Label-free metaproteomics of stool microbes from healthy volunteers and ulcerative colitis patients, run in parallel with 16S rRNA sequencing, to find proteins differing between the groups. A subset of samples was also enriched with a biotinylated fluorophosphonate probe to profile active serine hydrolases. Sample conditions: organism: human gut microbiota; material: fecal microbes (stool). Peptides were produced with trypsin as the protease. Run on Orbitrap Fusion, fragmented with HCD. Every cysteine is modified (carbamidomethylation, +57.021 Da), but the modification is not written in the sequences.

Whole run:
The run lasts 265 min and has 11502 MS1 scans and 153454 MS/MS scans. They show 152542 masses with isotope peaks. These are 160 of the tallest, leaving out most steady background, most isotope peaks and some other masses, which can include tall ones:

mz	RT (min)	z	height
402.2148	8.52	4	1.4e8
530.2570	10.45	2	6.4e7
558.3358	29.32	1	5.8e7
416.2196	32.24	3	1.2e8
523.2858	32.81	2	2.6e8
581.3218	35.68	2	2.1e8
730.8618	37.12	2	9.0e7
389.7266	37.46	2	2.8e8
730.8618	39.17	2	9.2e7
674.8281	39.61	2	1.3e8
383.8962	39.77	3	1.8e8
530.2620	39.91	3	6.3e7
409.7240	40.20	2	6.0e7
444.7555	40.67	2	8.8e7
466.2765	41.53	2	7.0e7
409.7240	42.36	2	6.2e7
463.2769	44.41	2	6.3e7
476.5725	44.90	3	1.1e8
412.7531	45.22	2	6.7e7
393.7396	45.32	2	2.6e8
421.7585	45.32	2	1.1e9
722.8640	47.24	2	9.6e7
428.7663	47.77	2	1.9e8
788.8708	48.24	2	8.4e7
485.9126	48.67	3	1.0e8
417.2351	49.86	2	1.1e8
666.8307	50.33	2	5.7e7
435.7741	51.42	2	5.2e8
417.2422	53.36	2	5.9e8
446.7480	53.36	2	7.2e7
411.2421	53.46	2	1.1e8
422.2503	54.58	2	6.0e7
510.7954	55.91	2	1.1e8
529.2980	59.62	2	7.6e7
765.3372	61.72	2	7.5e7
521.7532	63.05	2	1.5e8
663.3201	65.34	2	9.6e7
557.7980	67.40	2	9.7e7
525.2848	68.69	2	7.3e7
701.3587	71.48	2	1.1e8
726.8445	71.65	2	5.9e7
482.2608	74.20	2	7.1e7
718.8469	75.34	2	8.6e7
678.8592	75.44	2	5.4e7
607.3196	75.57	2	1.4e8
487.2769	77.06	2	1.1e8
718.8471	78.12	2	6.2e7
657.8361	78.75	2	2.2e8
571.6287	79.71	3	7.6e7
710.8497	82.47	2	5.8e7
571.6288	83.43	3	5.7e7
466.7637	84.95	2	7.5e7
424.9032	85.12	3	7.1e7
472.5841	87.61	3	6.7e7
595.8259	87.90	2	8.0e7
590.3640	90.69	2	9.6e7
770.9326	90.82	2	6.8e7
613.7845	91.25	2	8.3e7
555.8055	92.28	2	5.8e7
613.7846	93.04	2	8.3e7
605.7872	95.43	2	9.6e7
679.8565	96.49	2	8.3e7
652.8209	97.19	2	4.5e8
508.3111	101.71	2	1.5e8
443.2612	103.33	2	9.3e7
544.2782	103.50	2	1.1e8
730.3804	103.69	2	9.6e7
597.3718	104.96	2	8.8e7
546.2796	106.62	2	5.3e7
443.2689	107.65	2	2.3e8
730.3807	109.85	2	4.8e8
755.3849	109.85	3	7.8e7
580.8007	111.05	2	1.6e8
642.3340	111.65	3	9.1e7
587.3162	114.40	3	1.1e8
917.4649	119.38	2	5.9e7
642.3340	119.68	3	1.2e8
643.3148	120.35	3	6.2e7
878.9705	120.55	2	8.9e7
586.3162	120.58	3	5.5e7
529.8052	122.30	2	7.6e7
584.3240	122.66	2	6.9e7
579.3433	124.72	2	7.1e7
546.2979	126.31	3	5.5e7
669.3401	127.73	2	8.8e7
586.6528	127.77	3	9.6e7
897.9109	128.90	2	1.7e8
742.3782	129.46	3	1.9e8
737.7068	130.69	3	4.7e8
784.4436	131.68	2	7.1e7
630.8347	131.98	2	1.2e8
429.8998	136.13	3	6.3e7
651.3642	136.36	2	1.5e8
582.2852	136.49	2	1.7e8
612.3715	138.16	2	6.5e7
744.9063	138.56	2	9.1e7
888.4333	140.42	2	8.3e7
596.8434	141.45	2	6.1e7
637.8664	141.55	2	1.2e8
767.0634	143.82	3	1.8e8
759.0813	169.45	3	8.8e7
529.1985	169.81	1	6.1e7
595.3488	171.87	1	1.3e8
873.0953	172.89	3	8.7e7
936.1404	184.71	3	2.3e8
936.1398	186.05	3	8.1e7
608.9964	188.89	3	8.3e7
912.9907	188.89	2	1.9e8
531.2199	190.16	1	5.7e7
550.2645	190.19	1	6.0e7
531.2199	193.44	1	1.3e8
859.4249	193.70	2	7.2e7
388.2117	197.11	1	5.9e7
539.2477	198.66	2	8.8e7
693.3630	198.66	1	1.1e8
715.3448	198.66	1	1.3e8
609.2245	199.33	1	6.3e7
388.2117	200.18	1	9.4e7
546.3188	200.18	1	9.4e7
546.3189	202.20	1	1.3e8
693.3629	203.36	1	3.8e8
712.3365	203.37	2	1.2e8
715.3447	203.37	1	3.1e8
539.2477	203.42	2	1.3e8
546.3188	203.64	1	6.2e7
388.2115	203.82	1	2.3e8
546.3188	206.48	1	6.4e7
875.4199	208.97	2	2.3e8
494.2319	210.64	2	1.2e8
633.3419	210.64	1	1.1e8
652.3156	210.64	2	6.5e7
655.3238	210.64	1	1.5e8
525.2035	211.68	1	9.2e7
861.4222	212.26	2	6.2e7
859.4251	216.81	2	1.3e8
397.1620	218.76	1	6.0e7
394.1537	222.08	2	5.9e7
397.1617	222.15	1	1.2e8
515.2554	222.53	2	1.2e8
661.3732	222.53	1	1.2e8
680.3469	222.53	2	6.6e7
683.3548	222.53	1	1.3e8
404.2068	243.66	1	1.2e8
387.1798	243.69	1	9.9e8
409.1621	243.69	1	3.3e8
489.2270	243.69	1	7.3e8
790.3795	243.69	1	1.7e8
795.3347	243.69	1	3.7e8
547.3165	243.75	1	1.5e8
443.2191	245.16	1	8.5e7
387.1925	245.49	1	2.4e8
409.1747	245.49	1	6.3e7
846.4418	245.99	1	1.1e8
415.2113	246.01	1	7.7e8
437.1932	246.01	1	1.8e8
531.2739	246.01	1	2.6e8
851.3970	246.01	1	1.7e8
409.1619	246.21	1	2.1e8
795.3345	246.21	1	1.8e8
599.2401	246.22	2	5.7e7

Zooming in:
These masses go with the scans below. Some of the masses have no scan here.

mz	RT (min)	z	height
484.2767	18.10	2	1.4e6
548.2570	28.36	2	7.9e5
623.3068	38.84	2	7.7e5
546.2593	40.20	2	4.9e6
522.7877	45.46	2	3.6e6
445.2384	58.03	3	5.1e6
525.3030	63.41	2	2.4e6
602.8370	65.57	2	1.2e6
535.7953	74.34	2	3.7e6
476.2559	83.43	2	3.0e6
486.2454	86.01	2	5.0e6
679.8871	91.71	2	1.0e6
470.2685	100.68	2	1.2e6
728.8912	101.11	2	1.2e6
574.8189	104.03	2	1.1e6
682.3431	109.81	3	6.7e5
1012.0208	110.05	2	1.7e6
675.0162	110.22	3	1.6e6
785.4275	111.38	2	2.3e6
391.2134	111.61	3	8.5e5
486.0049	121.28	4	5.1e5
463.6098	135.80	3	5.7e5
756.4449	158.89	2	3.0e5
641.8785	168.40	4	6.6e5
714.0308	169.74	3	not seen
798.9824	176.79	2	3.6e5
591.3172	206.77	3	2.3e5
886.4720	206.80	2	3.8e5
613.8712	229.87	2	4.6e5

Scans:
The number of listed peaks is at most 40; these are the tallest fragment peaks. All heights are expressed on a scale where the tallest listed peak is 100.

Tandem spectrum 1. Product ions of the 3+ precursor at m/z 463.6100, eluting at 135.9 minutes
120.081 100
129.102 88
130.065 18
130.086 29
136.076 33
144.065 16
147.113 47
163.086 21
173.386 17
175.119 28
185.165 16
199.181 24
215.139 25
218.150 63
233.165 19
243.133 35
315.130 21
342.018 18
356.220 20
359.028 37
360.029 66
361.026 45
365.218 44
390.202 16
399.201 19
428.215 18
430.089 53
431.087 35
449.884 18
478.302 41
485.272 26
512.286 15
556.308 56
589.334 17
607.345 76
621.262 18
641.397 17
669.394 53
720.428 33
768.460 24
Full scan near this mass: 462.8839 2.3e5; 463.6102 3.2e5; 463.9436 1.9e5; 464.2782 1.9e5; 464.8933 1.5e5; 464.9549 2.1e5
Sequence: KINEALIEIFAK, 0.99
Fragment ions: imm F (120.081); y1-H2O (129.102); y1-NH3 (130.086); y1 (147.113); IE-CO internal (215.139); y2 (218.150); IE internal (243.133); NEA internal (315.130); LIE internal (356.220); y3 (365.218); EIF internal (390.202); INEA internal (428.215); y4 (478.302); b4 (485.272); b5 (556.308); y5-H2O (589.334); y5 (607.345); a6 (641.397); b6 (669.394); y6 (720.428)

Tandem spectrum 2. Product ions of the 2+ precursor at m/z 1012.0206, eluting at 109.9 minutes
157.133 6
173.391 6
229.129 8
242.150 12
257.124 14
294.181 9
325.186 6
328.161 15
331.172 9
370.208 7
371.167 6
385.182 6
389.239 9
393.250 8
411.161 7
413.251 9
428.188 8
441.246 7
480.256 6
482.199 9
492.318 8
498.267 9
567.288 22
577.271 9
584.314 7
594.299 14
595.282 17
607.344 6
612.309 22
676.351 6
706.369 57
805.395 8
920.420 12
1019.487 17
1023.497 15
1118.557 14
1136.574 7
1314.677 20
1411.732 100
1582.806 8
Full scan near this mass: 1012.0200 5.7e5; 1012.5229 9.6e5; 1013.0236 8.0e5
Sequence: AIGAGAGNPPVVVDETADIEK, 0.99
Fragment ions: a2 (157.133); b3 (242.150); GAGA internal (257.124); PPV internal (294.181); b5 (370.208); y3 (389.239); PPVV internal (393.250); a6 (413.251); b6 (441.246); b7-H2O (480.256); PPVVV internal (492.318); b7 (498.267); a8 (584.314); b8-H2O (594.299); b8-NH3 (595.282); PPVVVD internal (607.344); b8 (612.309); y6 (676.351); y13++ (706.369); y7 (805.395); y8 (920.420); y9 (1019.487); y10 (1118.557); y12 (1314.677); y13 (1411.732); y15 (1582.806)

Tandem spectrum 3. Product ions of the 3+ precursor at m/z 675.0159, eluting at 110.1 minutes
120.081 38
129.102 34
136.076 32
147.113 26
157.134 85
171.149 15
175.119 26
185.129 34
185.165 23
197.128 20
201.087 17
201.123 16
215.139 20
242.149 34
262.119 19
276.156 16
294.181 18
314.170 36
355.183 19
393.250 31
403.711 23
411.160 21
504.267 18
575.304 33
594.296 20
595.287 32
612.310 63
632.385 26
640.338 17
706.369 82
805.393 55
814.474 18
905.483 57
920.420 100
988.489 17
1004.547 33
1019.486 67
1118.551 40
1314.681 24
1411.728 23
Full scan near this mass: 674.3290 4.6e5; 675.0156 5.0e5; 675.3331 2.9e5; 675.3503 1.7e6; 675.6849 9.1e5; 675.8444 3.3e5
The same neutral mass as scan 2, in a different charge state and at about the same time. Shared peaks include scan 2's b8, y7, y8, y9, y10, y12, y13 and y13++.
Sequence: AIGAGAGNPPVVVDETADIEK, 0.99
Fragment ions: y1-H2O (129.102); y1 (147.113); a2 (157.134); b2 (185.129); PV internal (197.128); b3 (242.149); y2 (276.156); PPV internal (294.181); VVD internal (314.170); PPVV internal (393.250); y4 (504.267); y5 (575.304); b8-H2O (594.296); b8-NH3 (595.287); b8 (612.310); y13++ (706.369); y7 (805.393); b11 (905.483); y8 (920.420); b12 (1004.547); y9 (1019.486); y10 (1118.551); y12 (1314.681); y13 (1411.728)

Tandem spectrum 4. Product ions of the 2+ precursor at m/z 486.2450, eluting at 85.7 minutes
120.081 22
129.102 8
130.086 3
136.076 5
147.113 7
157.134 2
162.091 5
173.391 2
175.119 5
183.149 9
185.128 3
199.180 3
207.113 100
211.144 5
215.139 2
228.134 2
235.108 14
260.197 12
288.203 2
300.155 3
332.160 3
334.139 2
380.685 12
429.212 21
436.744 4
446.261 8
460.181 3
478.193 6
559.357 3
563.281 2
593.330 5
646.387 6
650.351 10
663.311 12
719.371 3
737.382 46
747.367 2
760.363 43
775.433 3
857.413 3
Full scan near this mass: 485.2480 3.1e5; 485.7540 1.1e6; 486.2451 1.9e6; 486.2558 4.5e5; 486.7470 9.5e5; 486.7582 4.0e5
Sequence: SFSFNELK, 0.80; else SFTFNDLK, 0.15
More than one sequence is compatible with the scan.
Fragment ions (first sequence): imm F (120.081); y1-H2O (129.102); y1-NH3 (130.086); y1 (147.113); a2 (207.113); b2 (235.108); y2 (260.197); SFNE internal (478.193); y5 (650.351); y6-H2O (719.371); y6 (737.382)

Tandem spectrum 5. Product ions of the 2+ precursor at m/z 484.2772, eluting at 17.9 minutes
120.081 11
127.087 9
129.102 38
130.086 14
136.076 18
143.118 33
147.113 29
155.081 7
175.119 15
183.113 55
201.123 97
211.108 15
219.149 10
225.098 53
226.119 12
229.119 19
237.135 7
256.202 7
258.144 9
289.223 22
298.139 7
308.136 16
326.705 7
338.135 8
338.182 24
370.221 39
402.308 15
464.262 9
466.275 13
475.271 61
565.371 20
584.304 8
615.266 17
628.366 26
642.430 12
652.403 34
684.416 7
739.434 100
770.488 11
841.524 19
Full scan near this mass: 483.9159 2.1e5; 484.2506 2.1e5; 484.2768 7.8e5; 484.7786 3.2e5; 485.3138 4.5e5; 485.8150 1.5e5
Sequence: EVSSYLK[Methyl]K, 0.90
Fragment ions: y1-H2O (129.102); y1-NH3 (130.086); imm Y (136.076); y1 (147.113); a2 (201.123); b2-H2O (211.108); b2 (229.119); LK[Methyl] internal (256.202); y2 (289.223); b3-H2O (298.139); y5++ (326.705); SSY internal (338.135); y6++ (370.221); y3 (402.308); prec-H2O++ (475.271); y4 (565.371); y5 (652.403); y6 (739.434)

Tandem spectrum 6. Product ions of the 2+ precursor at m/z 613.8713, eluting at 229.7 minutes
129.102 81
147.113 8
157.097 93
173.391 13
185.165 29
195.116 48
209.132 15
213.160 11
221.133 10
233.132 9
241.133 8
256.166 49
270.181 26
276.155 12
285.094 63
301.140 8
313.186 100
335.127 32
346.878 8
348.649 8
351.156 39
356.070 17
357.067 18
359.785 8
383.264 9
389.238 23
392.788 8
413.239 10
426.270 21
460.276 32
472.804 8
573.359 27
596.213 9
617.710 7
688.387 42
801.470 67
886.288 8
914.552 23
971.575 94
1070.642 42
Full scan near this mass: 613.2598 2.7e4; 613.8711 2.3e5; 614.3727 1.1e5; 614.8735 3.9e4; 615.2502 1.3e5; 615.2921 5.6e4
Sequence: [Carbamyl]-LVGLLDLALEK, 0.85; else something else, 0.15
Fragment ions: a1 (129.102); y1 (147.113); b1 (157.097); b2 (256.166); VGL internal (270.181); y2 (276.155); b3 (313.186); VGLL internal (383.264); y3 (389.238); LDLA internal (413.239); b4 (426.270); y4 (460.276); y5 (573.359); y6 (688.387); y7 (801.470); y8 (914.552); y9 (971.575); y10 (1070.642)

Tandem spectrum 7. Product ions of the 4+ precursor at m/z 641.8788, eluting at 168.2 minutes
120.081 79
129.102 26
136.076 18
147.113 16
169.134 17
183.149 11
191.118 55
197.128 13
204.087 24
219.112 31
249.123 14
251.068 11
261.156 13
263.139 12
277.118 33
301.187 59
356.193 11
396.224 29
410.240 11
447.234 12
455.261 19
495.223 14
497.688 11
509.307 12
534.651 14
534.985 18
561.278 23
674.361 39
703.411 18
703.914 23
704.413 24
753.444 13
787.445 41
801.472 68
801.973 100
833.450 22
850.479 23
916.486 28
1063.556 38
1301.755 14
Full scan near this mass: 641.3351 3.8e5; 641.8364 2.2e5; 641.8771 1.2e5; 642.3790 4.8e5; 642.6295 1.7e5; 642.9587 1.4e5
Sequence: VGNALPLANIPVGTVIHNIELKPGK, 0.90
Fragment ions: a2 (129.102); y1 (147.113); y3 (301.187); GNAL internal (356.193); NALP internal (396.224); b5 (455.261); PLANI internal (509.307); y15+++ (534.651); y15+++ iso1 (534.985); y13++ (703.411); y13++ iso1 (703.914); y13++ iso2 (704.413); y15++ (801.472); y15++ iso1 (801.973); b9-NH3 (833.450); b9 (850.479)
Looks chimeric with: AFFEIINWNK, 2+, precursor 641.34. Ions: b2 (219.112); y2 (261.156); y3 (447.234); b4 (495.223); y4 (561.278); y5 (674.361); y6 (787.445); y7 (916.486); y8 (1063.556)

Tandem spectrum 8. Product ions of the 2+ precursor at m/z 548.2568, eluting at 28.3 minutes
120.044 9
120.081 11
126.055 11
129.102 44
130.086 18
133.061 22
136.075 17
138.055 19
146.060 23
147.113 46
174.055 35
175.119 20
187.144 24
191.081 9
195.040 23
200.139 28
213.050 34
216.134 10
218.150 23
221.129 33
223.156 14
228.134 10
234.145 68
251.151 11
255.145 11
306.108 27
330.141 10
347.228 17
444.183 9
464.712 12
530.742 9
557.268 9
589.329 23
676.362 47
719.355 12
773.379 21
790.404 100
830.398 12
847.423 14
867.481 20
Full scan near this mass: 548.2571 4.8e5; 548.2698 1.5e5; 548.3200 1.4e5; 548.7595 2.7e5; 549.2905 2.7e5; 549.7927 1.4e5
Sequence: DW[Trp->Kynurenin]NSNQISK, 0.90
Fragment ions: y1-H2O (129.102); y1-NH3 (130.086); y1 (147.113); y2-H2O (216.134); y2 (234.145); b2 (306.108); SNQ internal (330.141); y3 (347.228); NSNQ internal (444.183); y5 (589.329); y6 (676.362); y7-NH3 (773.379); y7 (790.404)

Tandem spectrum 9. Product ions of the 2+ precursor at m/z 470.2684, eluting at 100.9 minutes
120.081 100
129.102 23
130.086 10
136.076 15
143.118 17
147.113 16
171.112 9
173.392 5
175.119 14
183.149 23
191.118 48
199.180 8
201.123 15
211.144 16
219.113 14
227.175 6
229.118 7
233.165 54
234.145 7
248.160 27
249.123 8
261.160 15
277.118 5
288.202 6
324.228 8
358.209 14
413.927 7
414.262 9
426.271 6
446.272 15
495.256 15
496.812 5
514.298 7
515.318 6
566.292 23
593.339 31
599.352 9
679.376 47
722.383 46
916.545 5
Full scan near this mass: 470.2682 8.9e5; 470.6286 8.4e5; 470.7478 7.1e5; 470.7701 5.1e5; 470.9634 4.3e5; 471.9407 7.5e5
Sequence: FLLAGGFSK, 0.99
Fragment ions: imm F (120.081); y1-H2O (129.102); y1-NH3 (130.086); y1 (147.113); a2 (233.165); y2 (234.145); b2 (261.160); y5 (495.256); y6 (566.292); y7 (679.376)

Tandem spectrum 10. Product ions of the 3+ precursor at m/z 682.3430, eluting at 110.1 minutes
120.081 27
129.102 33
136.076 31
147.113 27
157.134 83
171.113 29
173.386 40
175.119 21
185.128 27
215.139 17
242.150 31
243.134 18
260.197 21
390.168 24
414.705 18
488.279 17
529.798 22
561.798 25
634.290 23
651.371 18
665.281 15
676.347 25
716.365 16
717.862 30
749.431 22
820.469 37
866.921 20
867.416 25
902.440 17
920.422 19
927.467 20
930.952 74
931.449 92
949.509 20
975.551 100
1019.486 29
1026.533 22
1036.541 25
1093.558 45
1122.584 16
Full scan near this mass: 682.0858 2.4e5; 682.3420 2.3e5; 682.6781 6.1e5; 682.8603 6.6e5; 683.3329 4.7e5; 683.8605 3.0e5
Sequence: none found

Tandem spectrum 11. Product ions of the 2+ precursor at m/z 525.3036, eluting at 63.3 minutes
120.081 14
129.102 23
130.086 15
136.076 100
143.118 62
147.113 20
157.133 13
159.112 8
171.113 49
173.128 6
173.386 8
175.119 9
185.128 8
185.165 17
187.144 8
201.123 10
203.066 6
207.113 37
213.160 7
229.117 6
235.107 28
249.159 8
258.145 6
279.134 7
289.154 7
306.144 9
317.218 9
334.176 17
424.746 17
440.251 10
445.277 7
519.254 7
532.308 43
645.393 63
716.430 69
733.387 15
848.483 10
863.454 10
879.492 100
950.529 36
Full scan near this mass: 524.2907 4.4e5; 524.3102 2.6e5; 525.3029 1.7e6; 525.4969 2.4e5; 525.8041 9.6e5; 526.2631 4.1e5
Sequence: VAYALSQGLK, 0.99
Fragment ions: y1-H2O (129.102); y1-NH3 (130.086); imm Y (136.076); a2 (143.118); y1 (147.113); AL-CO internal (157.133); b2 (171.113); LS-CO internal (173.128); AL internal (185.128); LS internal (201.123); AY-CO internal (207.113); AY internal (235.107); y5-NH3++ (258.145); AYA internal (306.144); y3 (317.218); b3 (334.176); y8++ (440.251); y4 (445.277); y5 (532.308); y6 (645.393); y7 (716.430); b7 (733.387); y8 (879.492); y9 (950.529)

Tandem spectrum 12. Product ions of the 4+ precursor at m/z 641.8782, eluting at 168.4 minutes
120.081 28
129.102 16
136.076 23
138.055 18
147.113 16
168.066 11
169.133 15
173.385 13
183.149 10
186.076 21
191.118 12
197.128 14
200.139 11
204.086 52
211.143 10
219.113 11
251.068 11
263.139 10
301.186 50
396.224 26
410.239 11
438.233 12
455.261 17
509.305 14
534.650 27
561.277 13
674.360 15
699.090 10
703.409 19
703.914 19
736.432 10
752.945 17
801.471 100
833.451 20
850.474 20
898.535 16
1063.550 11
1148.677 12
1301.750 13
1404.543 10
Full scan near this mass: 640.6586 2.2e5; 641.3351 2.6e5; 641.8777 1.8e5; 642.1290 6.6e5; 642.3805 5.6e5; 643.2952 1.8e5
Same precursor as scan 7 and at about the same time. Shared peaks include scan 7's b5, b9, y1, y3, y13++, y15++ and y15+++.
Sequence: VGNALPLANIPVGTVIHNIELKPGK, 0.90
Fragment ions: a2 (129.102); y1 (147.113); PV-CO internal (169.133); LP-CO internal (183.149); PV internal (197.128); LP internal (211.143); y3 (301.186); NALP internal (396.224); b5-NH3 (438.233); b5 (455.261); PLANI internal (509.305); y15+++ (534.650); y13++ (703.409); y13++ iso1 (703.914); b8 (736.432); y14++ (752.945); y15++ (801.471); b9-NH3 (833.451); b9 (850.474); y8 (898.535); y10 (1148.677)

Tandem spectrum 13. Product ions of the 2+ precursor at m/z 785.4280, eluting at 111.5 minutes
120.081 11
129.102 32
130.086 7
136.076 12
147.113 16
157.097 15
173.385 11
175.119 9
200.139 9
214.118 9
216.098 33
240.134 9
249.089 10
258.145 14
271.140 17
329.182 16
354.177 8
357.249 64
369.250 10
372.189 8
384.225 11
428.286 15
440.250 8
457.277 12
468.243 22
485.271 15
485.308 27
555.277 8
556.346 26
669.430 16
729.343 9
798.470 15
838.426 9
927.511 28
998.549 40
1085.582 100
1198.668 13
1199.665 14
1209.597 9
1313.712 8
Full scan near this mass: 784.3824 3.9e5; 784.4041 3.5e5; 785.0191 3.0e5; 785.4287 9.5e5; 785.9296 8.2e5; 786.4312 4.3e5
Sequence: GVTNLSAEEIAGAPLK, 0.99
Fragment ions: a2 (129.102); y1-NH3 (130.086); y1 (147.113); b2 (157.097); TN internal (216.098); b3-H2O (240.134); b3 (258.145); TNL internal (329.182); b4-H2O (354.177); y3 (357.249); b4 (372.189); y4 (428.286); a5 (457.277); b5-NH3 (468.243); b5 (485.271); y5 (485.308); b6-NH3 (555.277); y6 (556.346); y7 (669.430); y8 (798.470); y9 (927.511); y10 (998.549); y11 (1085.582); y12 (1198.668); y12 iso1 (1199.665)

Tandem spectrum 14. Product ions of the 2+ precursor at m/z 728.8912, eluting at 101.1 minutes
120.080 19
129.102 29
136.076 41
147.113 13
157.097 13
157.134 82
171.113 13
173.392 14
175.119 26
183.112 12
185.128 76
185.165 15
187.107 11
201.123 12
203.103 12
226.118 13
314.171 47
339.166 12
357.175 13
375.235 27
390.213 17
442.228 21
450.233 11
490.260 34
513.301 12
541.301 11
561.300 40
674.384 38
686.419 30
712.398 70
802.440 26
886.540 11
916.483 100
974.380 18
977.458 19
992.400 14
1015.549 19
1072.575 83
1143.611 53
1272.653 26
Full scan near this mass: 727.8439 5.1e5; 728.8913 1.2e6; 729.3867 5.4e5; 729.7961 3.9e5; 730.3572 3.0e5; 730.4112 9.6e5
Sequence: ALEAGVNQLADTVR, 0.99
Fragment ions: GV-CO internal (129.102); GV internal (157.097); a2 (157.134); y1 (175.119); TV-H2O internal (183.112); b2 (185.128); TV internal (201.123); b3 (314.171); EAGV internal (357.175); y3 (375.235); b5 (442.228); y8-NH3++ (450.233); y4 (490.260); a6 (513.301); b6 (541.301); y5 (561.300); y6 (674.384); y7 (802.440); y8 (916.483); y9 (1015.549); y10 (1072.575); y11 (1143.611); y12 (1272.653)

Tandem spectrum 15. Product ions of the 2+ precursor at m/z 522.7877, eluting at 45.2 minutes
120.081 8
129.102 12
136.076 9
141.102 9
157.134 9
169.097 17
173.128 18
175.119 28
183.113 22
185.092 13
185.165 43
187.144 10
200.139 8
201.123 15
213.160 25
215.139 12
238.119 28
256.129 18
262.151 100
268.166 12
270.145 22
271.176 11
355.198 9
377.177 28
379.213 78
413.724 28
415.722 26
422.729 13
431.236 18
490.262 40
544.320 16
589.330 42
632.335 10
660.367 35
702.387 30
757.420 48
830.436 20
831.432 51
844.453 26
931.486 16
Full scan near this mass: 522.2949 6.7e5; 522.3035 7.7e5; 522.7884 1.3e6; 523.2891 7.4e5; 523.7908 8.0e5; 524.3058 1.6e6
Sequence: ITPTTLADGR, 0.90
Fragment ions: y1 (175.119); a2 (187.144); b2 (215.139); y8++ (415.722); y6 (632.335); y8 (830.436); y9 (931.486)

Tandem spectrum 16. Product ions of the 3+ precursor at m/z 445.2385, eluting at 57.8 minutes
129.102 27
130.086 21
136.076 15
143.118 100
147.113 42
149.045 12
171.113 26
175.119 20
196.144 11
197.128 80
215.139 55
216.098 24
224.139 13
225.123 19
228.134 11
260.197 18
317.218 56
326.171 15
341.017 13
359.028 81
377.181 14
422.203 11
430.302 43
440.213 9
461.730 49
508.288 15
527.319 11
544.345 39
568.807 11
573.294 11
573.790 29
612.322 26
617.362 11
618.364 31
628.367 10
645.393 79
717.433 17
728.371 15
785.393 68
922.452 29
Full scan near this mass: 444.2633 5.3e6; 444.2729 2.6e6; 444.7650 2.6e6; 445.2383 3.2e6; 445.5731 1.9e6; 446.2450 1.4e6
Sequence: AVQLHGGYGYIR, 0.99
Fragment ions: imm Y (136.076); a2 (143.118); b2 (171.113); y1 (175.119); y8++ (461.730); y4 (508.288); y10-NH3++ (573.790); y6 (728.371); y7 (785.393); y8 (922.452)

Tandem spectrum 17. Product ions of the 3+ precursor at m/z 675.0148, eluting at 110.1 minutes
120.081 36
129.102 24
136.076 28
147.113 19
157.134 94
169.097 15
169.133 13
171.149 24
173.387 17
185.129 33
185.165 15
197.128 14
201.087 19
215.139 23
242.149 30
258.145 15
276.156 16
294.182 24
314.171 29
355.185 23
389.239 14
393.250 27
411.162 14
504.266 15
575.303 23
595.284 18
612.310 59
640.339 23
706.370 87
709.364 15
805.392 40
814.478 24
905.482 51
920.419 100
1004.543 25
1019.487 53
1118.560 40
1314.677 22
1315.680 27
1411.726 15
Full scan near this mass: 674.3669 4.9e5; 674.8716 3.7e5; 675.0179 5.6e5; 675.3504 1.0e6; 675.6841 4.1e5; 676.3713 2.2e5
Same precursor as scan 3 and at about the same time. Shared peaks include scan 3's y5, y7, y8, y9, y10, y12, y13 and y13++.
Sequence: AIGAGAGNPPVVVDETADIEK, 0.99
Fragment ions: y1-H2O (129.102); y1 (147.113); a2 (157.134); PV-CO internal (169.133); b2 (185.129); PV internal (197.128); b3 (242.149); y2-H2O (258.145); y2 (276.156); PPV internal (294.182); VVD internal (314.171); y3 (389.239); PPVV internal (393.250); y4 (504.266); y5 (575.303); b8-NH3 (595.284); b8 (612.310); y13++ (706.370); b9 (709.364); y7 (805.392); b11 (905.482); y8 (920.419); b12 (1004.543); y9 (1019.487); y10 (1118.560); y12 (1314.677); y12 iso1 (1315.680); y13 (1411.726)

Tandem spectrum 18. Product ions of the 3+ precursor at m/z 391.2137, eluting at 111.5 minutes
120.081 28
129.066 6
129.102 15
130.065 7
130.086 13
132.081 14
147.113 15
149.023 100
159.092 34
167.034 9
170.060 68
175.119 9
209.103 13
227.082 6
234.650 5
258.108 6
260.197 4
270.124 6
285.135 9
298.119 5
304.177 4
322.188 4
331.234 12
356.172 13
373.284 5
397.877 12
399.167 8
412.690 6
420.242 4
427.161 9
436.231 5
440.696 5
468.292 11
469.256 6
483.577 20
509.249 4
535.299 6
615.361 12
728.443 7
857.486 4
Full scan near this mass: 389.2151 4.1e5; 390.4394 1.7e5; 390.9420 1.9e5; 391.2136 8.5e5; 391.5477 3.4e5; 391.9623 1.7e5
Sequence: WGAEIFHALK, 0.99
Fragment ions: imm F (120.081); y1-H2O (129.102); y1-NH3 (130.086); y1 (147.113); imm W (159.092); y4++ (234.650); GAE internal (258.108); y2 (260.197); HAL internal (322.188); y3 (331.234); FHA internal (356.172); y7-H2O++ (420.242); y4 (468.292); IFHA internal (469.256); y5 (615.361); y6 (728.443); y7 (857.486)

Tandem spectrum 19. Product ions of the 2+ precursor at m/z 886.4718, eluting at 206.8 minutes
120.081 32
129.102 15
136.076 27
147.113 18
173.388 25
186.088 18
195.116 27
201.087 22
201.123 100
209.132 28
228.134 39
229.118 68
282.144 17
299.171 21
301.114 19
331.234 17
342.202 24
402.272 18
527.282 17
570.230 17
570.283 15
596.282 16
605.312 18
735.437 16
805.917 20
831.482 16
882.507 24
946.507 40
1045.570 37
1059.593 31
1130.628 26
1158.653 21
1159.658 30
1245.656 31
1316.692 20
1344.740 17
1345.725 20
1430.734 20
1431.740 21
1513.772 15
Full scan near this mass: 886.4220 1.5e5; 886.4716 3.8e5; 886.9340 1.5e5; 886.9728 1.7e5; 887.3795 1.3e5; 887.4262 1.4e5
Sequence: DILNADALDLIEETVK, 0.99
Fragment ions: y1-H2O (129.102); y1 (147.113); NA internal (186.088); a2 (201.123); LN internal (228.134); b2 (229.118); LNA internal (299.171); NAD internal (301.114); b3 (342.202); b5 (527.282); y5 (605.312); y7 (831.482); y8 (946.507); y9 (1059.593); y10 (1130.628); y11 (1245.656); y12 (1316.692); y13 (1430.734); y13 iso1 (1431.740)

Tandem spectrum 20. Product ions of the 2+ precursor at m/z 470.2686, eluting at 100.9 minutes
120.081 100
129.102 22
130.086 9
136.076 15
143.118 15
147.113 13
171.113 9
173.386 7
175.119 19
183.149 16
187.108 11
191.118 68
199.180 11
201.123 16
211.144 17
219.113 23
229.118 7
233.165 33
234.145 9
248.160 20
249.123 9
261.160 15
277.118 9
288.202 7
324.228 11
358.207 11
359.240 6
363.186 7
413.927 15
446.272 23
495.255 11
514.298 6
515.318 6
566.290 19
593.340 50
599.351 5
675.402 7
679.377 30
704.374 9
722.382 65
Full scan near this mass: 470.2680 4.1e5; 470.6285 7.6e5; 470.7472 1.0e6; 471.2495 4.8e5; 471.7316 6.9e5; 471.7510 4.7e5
The same precursor as scan 9 and at about the same time. The peaks in common include scan 9's b2, y1, y2, y5, y6 and y7.
Sequence: FLLAGGFSK, 0.98
Fragment ions: imm F (120.081); y1-H2O (129.102); y1-NH3 (130.086); y1 (147.113); a2 (233.165); y2 (234.145); b2 (261.160); y5 (495.255); y6 (566.290); y7 (679.377)

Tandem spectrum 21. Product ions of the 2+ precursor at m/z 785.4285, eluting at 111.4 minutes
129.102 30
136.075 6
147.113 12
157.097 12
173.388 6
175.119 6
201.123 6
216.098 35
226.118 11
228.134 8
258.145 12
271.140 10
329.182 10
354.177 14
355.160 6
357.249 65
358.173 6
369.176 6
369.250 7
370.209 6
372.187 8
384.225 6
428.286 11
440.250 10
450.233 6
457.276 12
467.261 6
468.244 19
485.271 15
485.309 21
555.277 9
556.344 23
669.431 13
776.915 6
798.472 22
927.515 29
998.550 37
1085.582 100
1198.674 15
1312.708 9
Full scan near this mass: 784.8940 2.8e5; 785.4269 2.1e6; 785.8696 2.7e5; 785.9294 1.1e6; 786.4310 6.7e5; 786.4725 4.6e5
Same precursor as scan 13 and at about the same time. Recurring here: scan 13's y5, y6, y7, y8, y9, y10, y11 and y12.
Sequence: GVTNLSAEEIAGAPLK, 0.99
Fragment ions: a2 (129.102); y1 (147.113); b2 (157.097); VT internal (201.123); TN internal (216.098); GAP internal (226.118); NL internal (228.134); b3 (258.145); TNL internal (329.182); b4-H2O (354.177); b4-NH3 (355.160); y3 (357.249); b4 (372.187); y4 (428.286); a5 (457.276); b5-H2O (467.261); b5-NH3 (468.244); b5 (485.271); y5 (485.309); b6-NH3 (555.277); y6 (556.344); y7 (669.431); prec-NH3++ (776.915); y8 (798.472); y9 (927.515); y10 (998.550); y11 (1085.582); y12 (1198.674); y13 (1312.708)

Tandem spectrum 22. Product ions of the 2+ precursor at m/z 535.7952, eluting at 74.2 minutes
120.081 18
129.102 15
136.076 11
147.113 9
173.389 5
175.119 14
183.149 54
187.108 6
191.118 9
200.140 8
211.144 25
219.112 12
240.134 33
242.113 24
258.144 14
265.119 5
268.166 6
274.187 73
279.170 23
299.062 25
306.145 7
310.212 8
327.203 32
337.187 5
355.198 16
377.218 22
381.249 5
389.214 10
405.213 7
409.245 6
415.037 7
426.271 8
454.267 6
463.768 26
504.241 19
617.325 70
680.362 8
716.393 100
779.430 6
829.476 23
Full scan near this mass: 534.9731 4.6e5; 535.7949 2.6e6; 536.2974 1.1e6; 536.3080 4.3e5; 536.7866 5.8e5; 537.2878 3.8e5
Sequence: SGPIVLDDVR, 0.99
Fragment ions: y1 (175.119); PI-CO internal (183.149); PI internal (211.144); b3 (242.113); GPI internal (268.166); y2 (274.187); PIV internal (310.212); a4 (327.203); b4-H2O (337.187); b4 (355.198); y3 (389.214); a5 (426.271); b5 (454.267); y8++ (463.768); y4 (504.241); y5 (617.325); y6 (716.393); y7 (829.476)

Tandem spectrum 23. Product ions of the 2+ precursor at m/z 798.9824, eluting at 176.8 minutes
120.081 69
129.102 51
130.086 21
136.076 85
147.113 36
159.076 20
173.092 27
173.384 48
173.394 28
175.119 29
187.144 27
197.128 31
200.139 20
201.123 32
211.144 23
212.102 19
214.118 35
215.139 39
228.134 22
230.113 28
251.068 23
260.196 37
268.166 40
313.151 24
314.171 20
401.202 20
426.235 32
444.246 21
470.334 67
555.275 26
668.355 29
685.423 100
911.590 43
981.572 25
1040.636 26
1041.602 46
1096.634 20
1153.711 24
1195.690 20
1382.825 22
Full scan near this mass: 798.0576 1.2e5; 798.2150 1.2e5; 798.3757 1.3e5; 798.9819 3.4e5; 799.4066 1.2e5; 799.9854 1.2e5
Sequence: ITASALELIGGTPLLK, 0.99
Fragment ions: y1-H2O (129.102); y1-NH3 (130.086); y1 (147.113); AS internal (159.076); TA internal (173.092); a2 (187.144); b2-H2O (197.128); PL internal (211.144); ASA-H2O internal (212.102); b2 (215.139); IGG internal (228.134); ASA internal (230.113); y2 (260.196); b3-H2O (268.166); GGTP internal (313.151); ALE internal (314.171); SALE internal (401.202); b5-H2O (426.235); b5 (444.246); y4 (470.334); b7-H2O (668.355); y7 (685.423); y9 (911.590); y10 (1040.636); y11 (1153.711); y14 (1382.825)

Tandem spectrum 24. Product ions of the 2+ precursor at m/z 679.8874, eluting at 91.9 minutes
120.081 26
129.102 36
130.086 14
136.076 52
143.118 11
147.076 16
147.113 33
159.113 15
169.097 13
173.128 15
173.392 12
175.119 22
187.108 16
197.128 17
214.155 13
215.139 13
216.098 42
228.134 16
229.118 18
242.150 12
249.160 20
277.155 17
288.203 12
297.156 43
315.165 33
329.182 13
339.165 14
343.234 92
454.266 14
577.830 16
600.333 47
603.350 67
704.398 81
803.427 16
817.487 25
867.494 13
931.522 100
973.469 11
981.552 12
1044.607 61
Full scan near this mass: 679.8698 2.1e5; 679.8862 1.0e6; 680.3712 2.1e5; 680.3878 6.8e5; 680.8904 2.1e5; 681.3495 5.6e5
Sequence: VSQINITPYPVK, 0.99
Fragment ions: y1-H2O (129.102); y1-NH3 (130.086); imm Y (136.076); y1 (147.113); a2 (159.113); b2-H2O (169.097); b2 (187.108); PV internal (197.128); QI-CO internal (214.155); IT internal (215.139); SQ internal (216.098); IN internal (228.134); QI internal (242.150); b3-H2O (297.156); b3 (315.165); SQI internal (329.182); y3 (343.234); y10-H2O++ (577.830); y5 (603.350); y6 (704.398); y7 (817.487); y8 (931.522); y9 (1044.607)

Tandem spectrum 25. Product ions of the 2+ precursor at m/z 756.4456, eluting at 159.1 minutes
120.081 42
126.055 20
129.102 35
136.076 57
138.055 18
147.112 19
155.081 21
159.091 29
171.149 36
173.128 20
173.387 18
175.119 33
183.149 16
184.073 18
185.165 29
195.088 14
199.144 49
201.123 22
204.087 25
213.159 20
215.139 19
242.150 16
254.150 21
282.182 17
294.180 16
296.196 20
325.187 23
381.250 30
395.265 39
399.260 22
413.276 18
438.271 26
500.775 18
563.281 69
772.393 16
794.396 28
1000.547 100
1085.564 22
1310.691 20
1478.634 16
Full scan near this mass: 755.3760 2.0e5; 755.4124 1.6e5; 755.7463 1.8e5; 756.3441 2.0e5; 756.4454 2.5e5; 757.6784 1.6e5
Sequence: VVVTLPGAVLPGDFK, 0.90
Fragment ions: imm F (120.081); y1-H2O (129.102); y1 (147.112); a2 (171.149); b2 (199.144); y2 (294.180); PGAV internal (325.187); b4-H2O (381.250); b4 (399.260); VVTL internal (413.276); PGAVL internal (438.271); y10++ (500.775); y5 (563.281); y10 (1000.547)

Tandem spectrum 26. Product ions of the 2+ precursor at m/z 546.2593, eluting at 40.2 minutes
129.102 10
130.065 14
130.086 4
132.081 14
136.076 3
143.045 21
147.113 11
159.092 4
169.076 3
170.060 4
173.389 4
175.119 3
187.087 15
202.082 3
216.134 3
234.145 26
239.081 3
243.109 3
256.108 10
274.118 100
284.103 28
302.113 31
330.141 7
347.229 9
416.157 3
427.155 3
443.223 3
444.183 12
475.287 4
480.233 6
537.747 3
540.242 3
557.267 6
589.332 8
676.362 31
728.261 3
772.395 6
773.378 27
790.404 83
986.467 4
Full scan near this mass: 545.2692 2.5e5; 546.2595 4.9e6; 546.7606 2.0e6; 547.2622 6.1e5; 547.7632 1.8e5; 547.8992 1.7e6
Compared with scan 8, this peptide measures about 3.99 Da lighter. Shared peaks include that scan's y1, y2, y3, y5, y6 and y7. Moved by the same mass: that scan's b2 to 302.113.
Sequence: DWNSNQISK, 0.99
Fragment ions: y1-H2O (129.102); y1-NH3 (130.086); y1 (147.113); imm W (159.092); NS internal (202.082); y2-H2O (216.134); y2 (234.145); NQ internal (243.109); a2 (274.118); b2-H2O (284.103); b2 (302.113); SNQ internal (330.141); y3 (347.229); b3 (416.157); SNQI internal (443.223); NSNQ internal (444.183); y4 (475.287); y8-NH3++ (480.233); prec-NH3++ (537.747); y5 (589.332); y6 (676.362); b6-NH3 (728.261); y7-H2O (772.395); y7-NH3 (773.378); y7 (790.404)

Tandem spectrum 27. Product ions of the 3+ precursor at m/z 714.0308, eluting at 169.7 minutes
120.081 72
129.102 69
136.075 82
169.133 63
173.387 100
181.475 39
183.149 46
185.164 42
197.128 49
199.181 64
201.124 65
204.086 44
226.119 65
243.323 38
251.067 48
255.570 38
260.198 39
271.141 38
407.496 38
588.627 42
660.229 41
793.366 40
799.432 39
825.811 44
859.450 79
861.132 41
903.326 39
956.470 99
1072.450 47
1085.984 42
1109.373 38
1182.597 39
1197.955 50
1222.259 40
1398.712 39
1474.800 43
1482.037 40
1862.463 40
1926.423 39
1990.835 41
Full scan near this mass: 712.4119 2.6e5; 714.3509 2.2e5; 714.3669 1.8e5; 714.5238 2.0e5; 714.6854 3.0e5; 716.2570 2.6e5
Sequence: not identified

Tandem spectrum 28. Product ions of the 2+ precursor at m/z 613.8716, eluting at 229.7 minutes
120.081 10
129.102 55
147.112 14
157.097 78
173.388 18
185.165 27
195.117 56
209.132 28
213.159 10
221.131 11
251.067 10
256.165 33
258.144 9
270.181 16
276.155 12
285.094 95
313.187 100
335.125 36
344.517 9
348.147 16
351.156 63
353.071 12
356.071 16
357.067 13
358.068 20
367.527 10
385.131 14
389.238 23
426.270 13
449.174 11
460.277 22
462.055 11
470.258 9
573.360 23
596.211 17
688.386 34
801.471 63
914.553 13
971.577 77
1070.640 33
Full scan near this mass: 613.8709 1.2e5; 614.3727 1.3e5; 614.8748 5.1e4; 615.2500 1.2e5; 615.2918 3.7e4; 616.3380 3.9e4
Same precursor as scan 6 and at about the same time. Recurring here: that scan's y3, y4, y5, y6, y7, y8, y9 and y10.
Sequence: [Carbamyl]-LVGLLDLALEK, 0.90
Fragment ions: a1 (129.102); y1 (147.112); b1 (157.097); b2 (256.165); y2-H2O (258.144); VGL internal (270.181); y2 (276.155); b3 (313.187); y3 (389.238); b4 (426.270); y4 (460.277); y5 (573.360); y6 (688.386); y7 (801.471); y8 (914.553); y9 (971.577); y10 (1070.640)

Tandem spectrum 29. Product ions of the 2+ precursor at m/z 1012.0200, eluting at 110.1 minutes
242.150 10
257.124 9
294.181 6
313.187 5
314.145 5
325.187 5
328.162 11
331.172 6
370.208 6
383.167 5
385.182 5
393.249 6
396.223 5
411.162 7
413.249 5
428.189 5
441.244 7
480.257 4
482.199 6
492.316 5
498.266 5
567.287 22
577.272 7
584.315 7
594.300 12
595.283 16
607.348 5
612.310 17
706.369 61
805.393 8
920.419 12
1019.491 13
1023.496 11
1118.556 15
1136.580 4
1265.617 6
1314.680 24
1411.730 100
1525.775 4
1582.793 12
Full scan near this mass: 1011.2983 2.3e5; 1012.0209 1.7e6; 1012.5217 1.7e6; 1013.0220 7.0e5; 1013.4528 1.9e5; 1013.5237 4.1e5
The same neutral mass as scan 3, in a different charge state and at about the same time. Shared peaks include scan 3's b8, y7, y8, y9, y10, y12, y13 and y13++.
Sequence: AIGAGAGNPPVVVDETADIEK, 0.99
Fragment ions: b3 (242.150); GAGA internal (257.124); PPV internal (294.181); b4 (313.187); b5 (370.208); PPVV internal (393.249); a6 (413.249); b6 (441.244); b7-H2O (480.257); PPVVV internal (492.316); b7 (498.266); a8 (584.315); b8-H2O (594.300); b8-NH3 (595.283); PPVVVD internal (607.348); b8 (612.310); y13++ (706.369); y7 (805.393); y8 (920.419); y9 (1019.491); y10 (1118.556); y12 (1314.680); y13 (1411.730); y14 (1525.775); y15 (1582.793)

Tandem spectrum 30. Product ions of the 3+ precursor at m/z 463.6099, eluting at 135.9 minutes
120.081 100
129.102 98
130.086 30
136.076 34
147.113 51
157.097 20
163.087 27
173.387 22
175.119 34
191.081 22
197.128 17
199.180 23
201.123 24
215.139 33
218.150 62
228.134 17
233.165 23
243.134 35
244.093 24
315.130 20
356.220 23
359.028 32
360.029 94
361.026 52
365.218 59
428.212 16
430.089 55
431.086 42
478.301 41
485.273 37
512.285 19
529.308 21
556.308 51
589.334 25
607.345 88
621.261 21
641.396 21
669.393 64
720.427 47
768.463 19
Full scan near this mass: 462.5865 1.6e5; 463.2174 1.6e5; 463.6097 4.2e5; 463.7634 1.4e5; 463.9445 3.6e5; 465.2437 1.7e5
Same precursor as scan 1 and at about the same time. Shared peaks include that scan's b5, b6, y1, y2, y3, y4, y5 and y6.
Sequence: KINEALIEIFAK, 0.99
Fragment ions: imm F (120.081); y1-H2O (129.102); y1-NH3 (130.086); y1 (147.113); y2-NH3 (201.123); IE-CO internal (215.139); y2 (218.150); IN internal (228.134); IE internal (243.134); NE internal (244.093); NEA internal (315.130); LIE internal (356.220); y3 (365.218); INEA internal (428.212); y4 (478.301); b4 (485.273); b5 (556.308); y5-H2O (589.334); y5 (607.345); a6 (641.396); b6 (669.393); y6 (720.427)

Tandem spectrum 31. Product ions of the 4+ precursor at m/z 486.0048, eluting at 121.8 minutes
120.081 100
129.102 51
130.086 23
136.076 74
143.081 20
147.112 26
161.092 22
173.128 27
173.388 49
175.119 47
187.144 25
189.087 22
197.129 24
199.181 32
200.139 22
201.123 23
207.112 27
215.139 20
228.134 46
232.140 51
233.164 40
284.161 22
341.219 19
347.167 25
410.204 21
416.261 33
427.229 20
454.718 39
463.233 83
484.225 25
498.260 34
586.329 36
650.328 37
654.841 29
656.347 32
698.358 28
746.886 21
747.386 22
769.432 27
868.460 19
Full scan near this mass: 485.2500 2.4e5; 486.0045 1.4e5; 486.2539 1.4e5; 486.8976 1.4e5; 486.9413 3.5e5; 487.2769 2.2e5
Sequence: STIFPSFVGHTIAVHDGR, 0.99
Fragment ions: imm F (120.081); a2 (161.092); y1 (175.119); b2 (189.087); y2 (232.140); b3-H2O (284.161); y3 (347.167); y4 (484.225); y14+++ (498.260); y12++ (654.841); y13++ (698.358); y14++ (746.886); y14++ iso1 (747.386); y8 (868.460)

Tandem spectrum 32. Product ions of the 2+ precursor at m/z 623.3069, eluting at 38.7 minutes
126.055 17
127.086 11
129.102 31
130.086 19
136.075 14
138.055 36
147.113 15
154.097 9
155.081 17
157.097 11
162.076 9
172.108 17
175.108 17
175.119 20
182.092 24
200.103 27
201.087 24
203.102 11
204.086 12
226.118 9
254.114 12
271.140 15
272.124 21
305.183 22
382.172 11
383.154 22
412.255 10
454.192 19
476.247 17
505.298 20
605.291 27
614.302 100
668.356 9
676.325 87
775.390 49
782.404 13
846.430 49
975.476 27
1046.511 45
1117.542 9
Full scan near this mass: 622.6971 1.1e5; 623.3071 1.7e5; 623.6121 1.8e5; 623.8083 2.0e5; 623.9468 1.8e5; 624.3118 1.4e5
Sequence: QAAEAVAEEATR, 0.99
Fragment ions: a2 (172.108); y1 (175.119); b2-H2O (182.092); b2 (200.103); AE internal (201.087); b3-NH3 (254.114); b3 (271.140); AAE internal (272.124); b4-H2O (382.172); b4-NH3 (383.154); b5-NH3 (454.192); y4 (476.247); y5 (605.291); prec-H2O++ (614.302); y6 (676.325); y7 (775.390); y8 (846.430); y9 (975.476); y10 (1046.511); y11 (1117.542)

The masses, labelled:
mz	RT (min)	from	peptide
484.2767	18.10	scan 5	EVSSYLK[Methyl]K
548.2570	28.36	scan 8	DW[Trp->Kynurenin]NSNQISK
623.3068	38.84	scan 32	QAAEAVAEEATR
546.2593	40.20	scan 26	DWNSNQISK
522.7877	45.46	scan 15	ITPTTLADGR
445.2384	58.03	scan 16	AVQLHGGYGYIR
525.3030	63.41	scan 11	VAYALSQGLK
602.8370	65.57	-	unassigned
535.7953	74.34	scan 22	SGPIVLDDVR
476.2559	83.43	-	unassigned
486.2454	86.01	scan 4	SFSFNELK (uncertain)
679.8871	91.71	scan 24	VSQINITPYPVK
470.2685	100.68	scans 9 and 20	FLLAGGFSK
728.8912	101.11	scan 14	ALEAGVNQLADTVR
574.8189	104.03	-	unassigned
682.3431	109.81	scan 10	unassigned
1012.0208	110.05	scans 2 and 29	AIGAGAGNPPVVVDETADIEK
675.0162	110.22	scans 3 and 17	AIGAGAGNPPVVVDETADIEK
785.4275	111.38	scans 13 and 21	GVTNLSAEEIAGAPLK
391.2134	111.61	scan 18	WGAEIFHALK
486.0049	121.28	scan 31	STIFPSFVGHTIAVHDGR
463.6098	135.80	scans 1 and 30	KINEALIEIFAK
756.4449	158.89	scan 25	VVVTLPGAVLPGDFK
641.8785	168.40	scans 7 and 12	VGNALPLANIPVGTVIHNIELKPGK
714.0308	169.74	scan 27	unassigned
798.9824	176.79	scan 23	ITASALELIGGTPLLK
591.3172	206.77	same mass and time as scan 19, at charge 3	DILNADALDLIEETVK
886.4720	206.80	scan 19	DILNADALDLIEETVK
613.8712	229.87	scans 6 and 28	[Carbamyl]-LVGLLDLALEK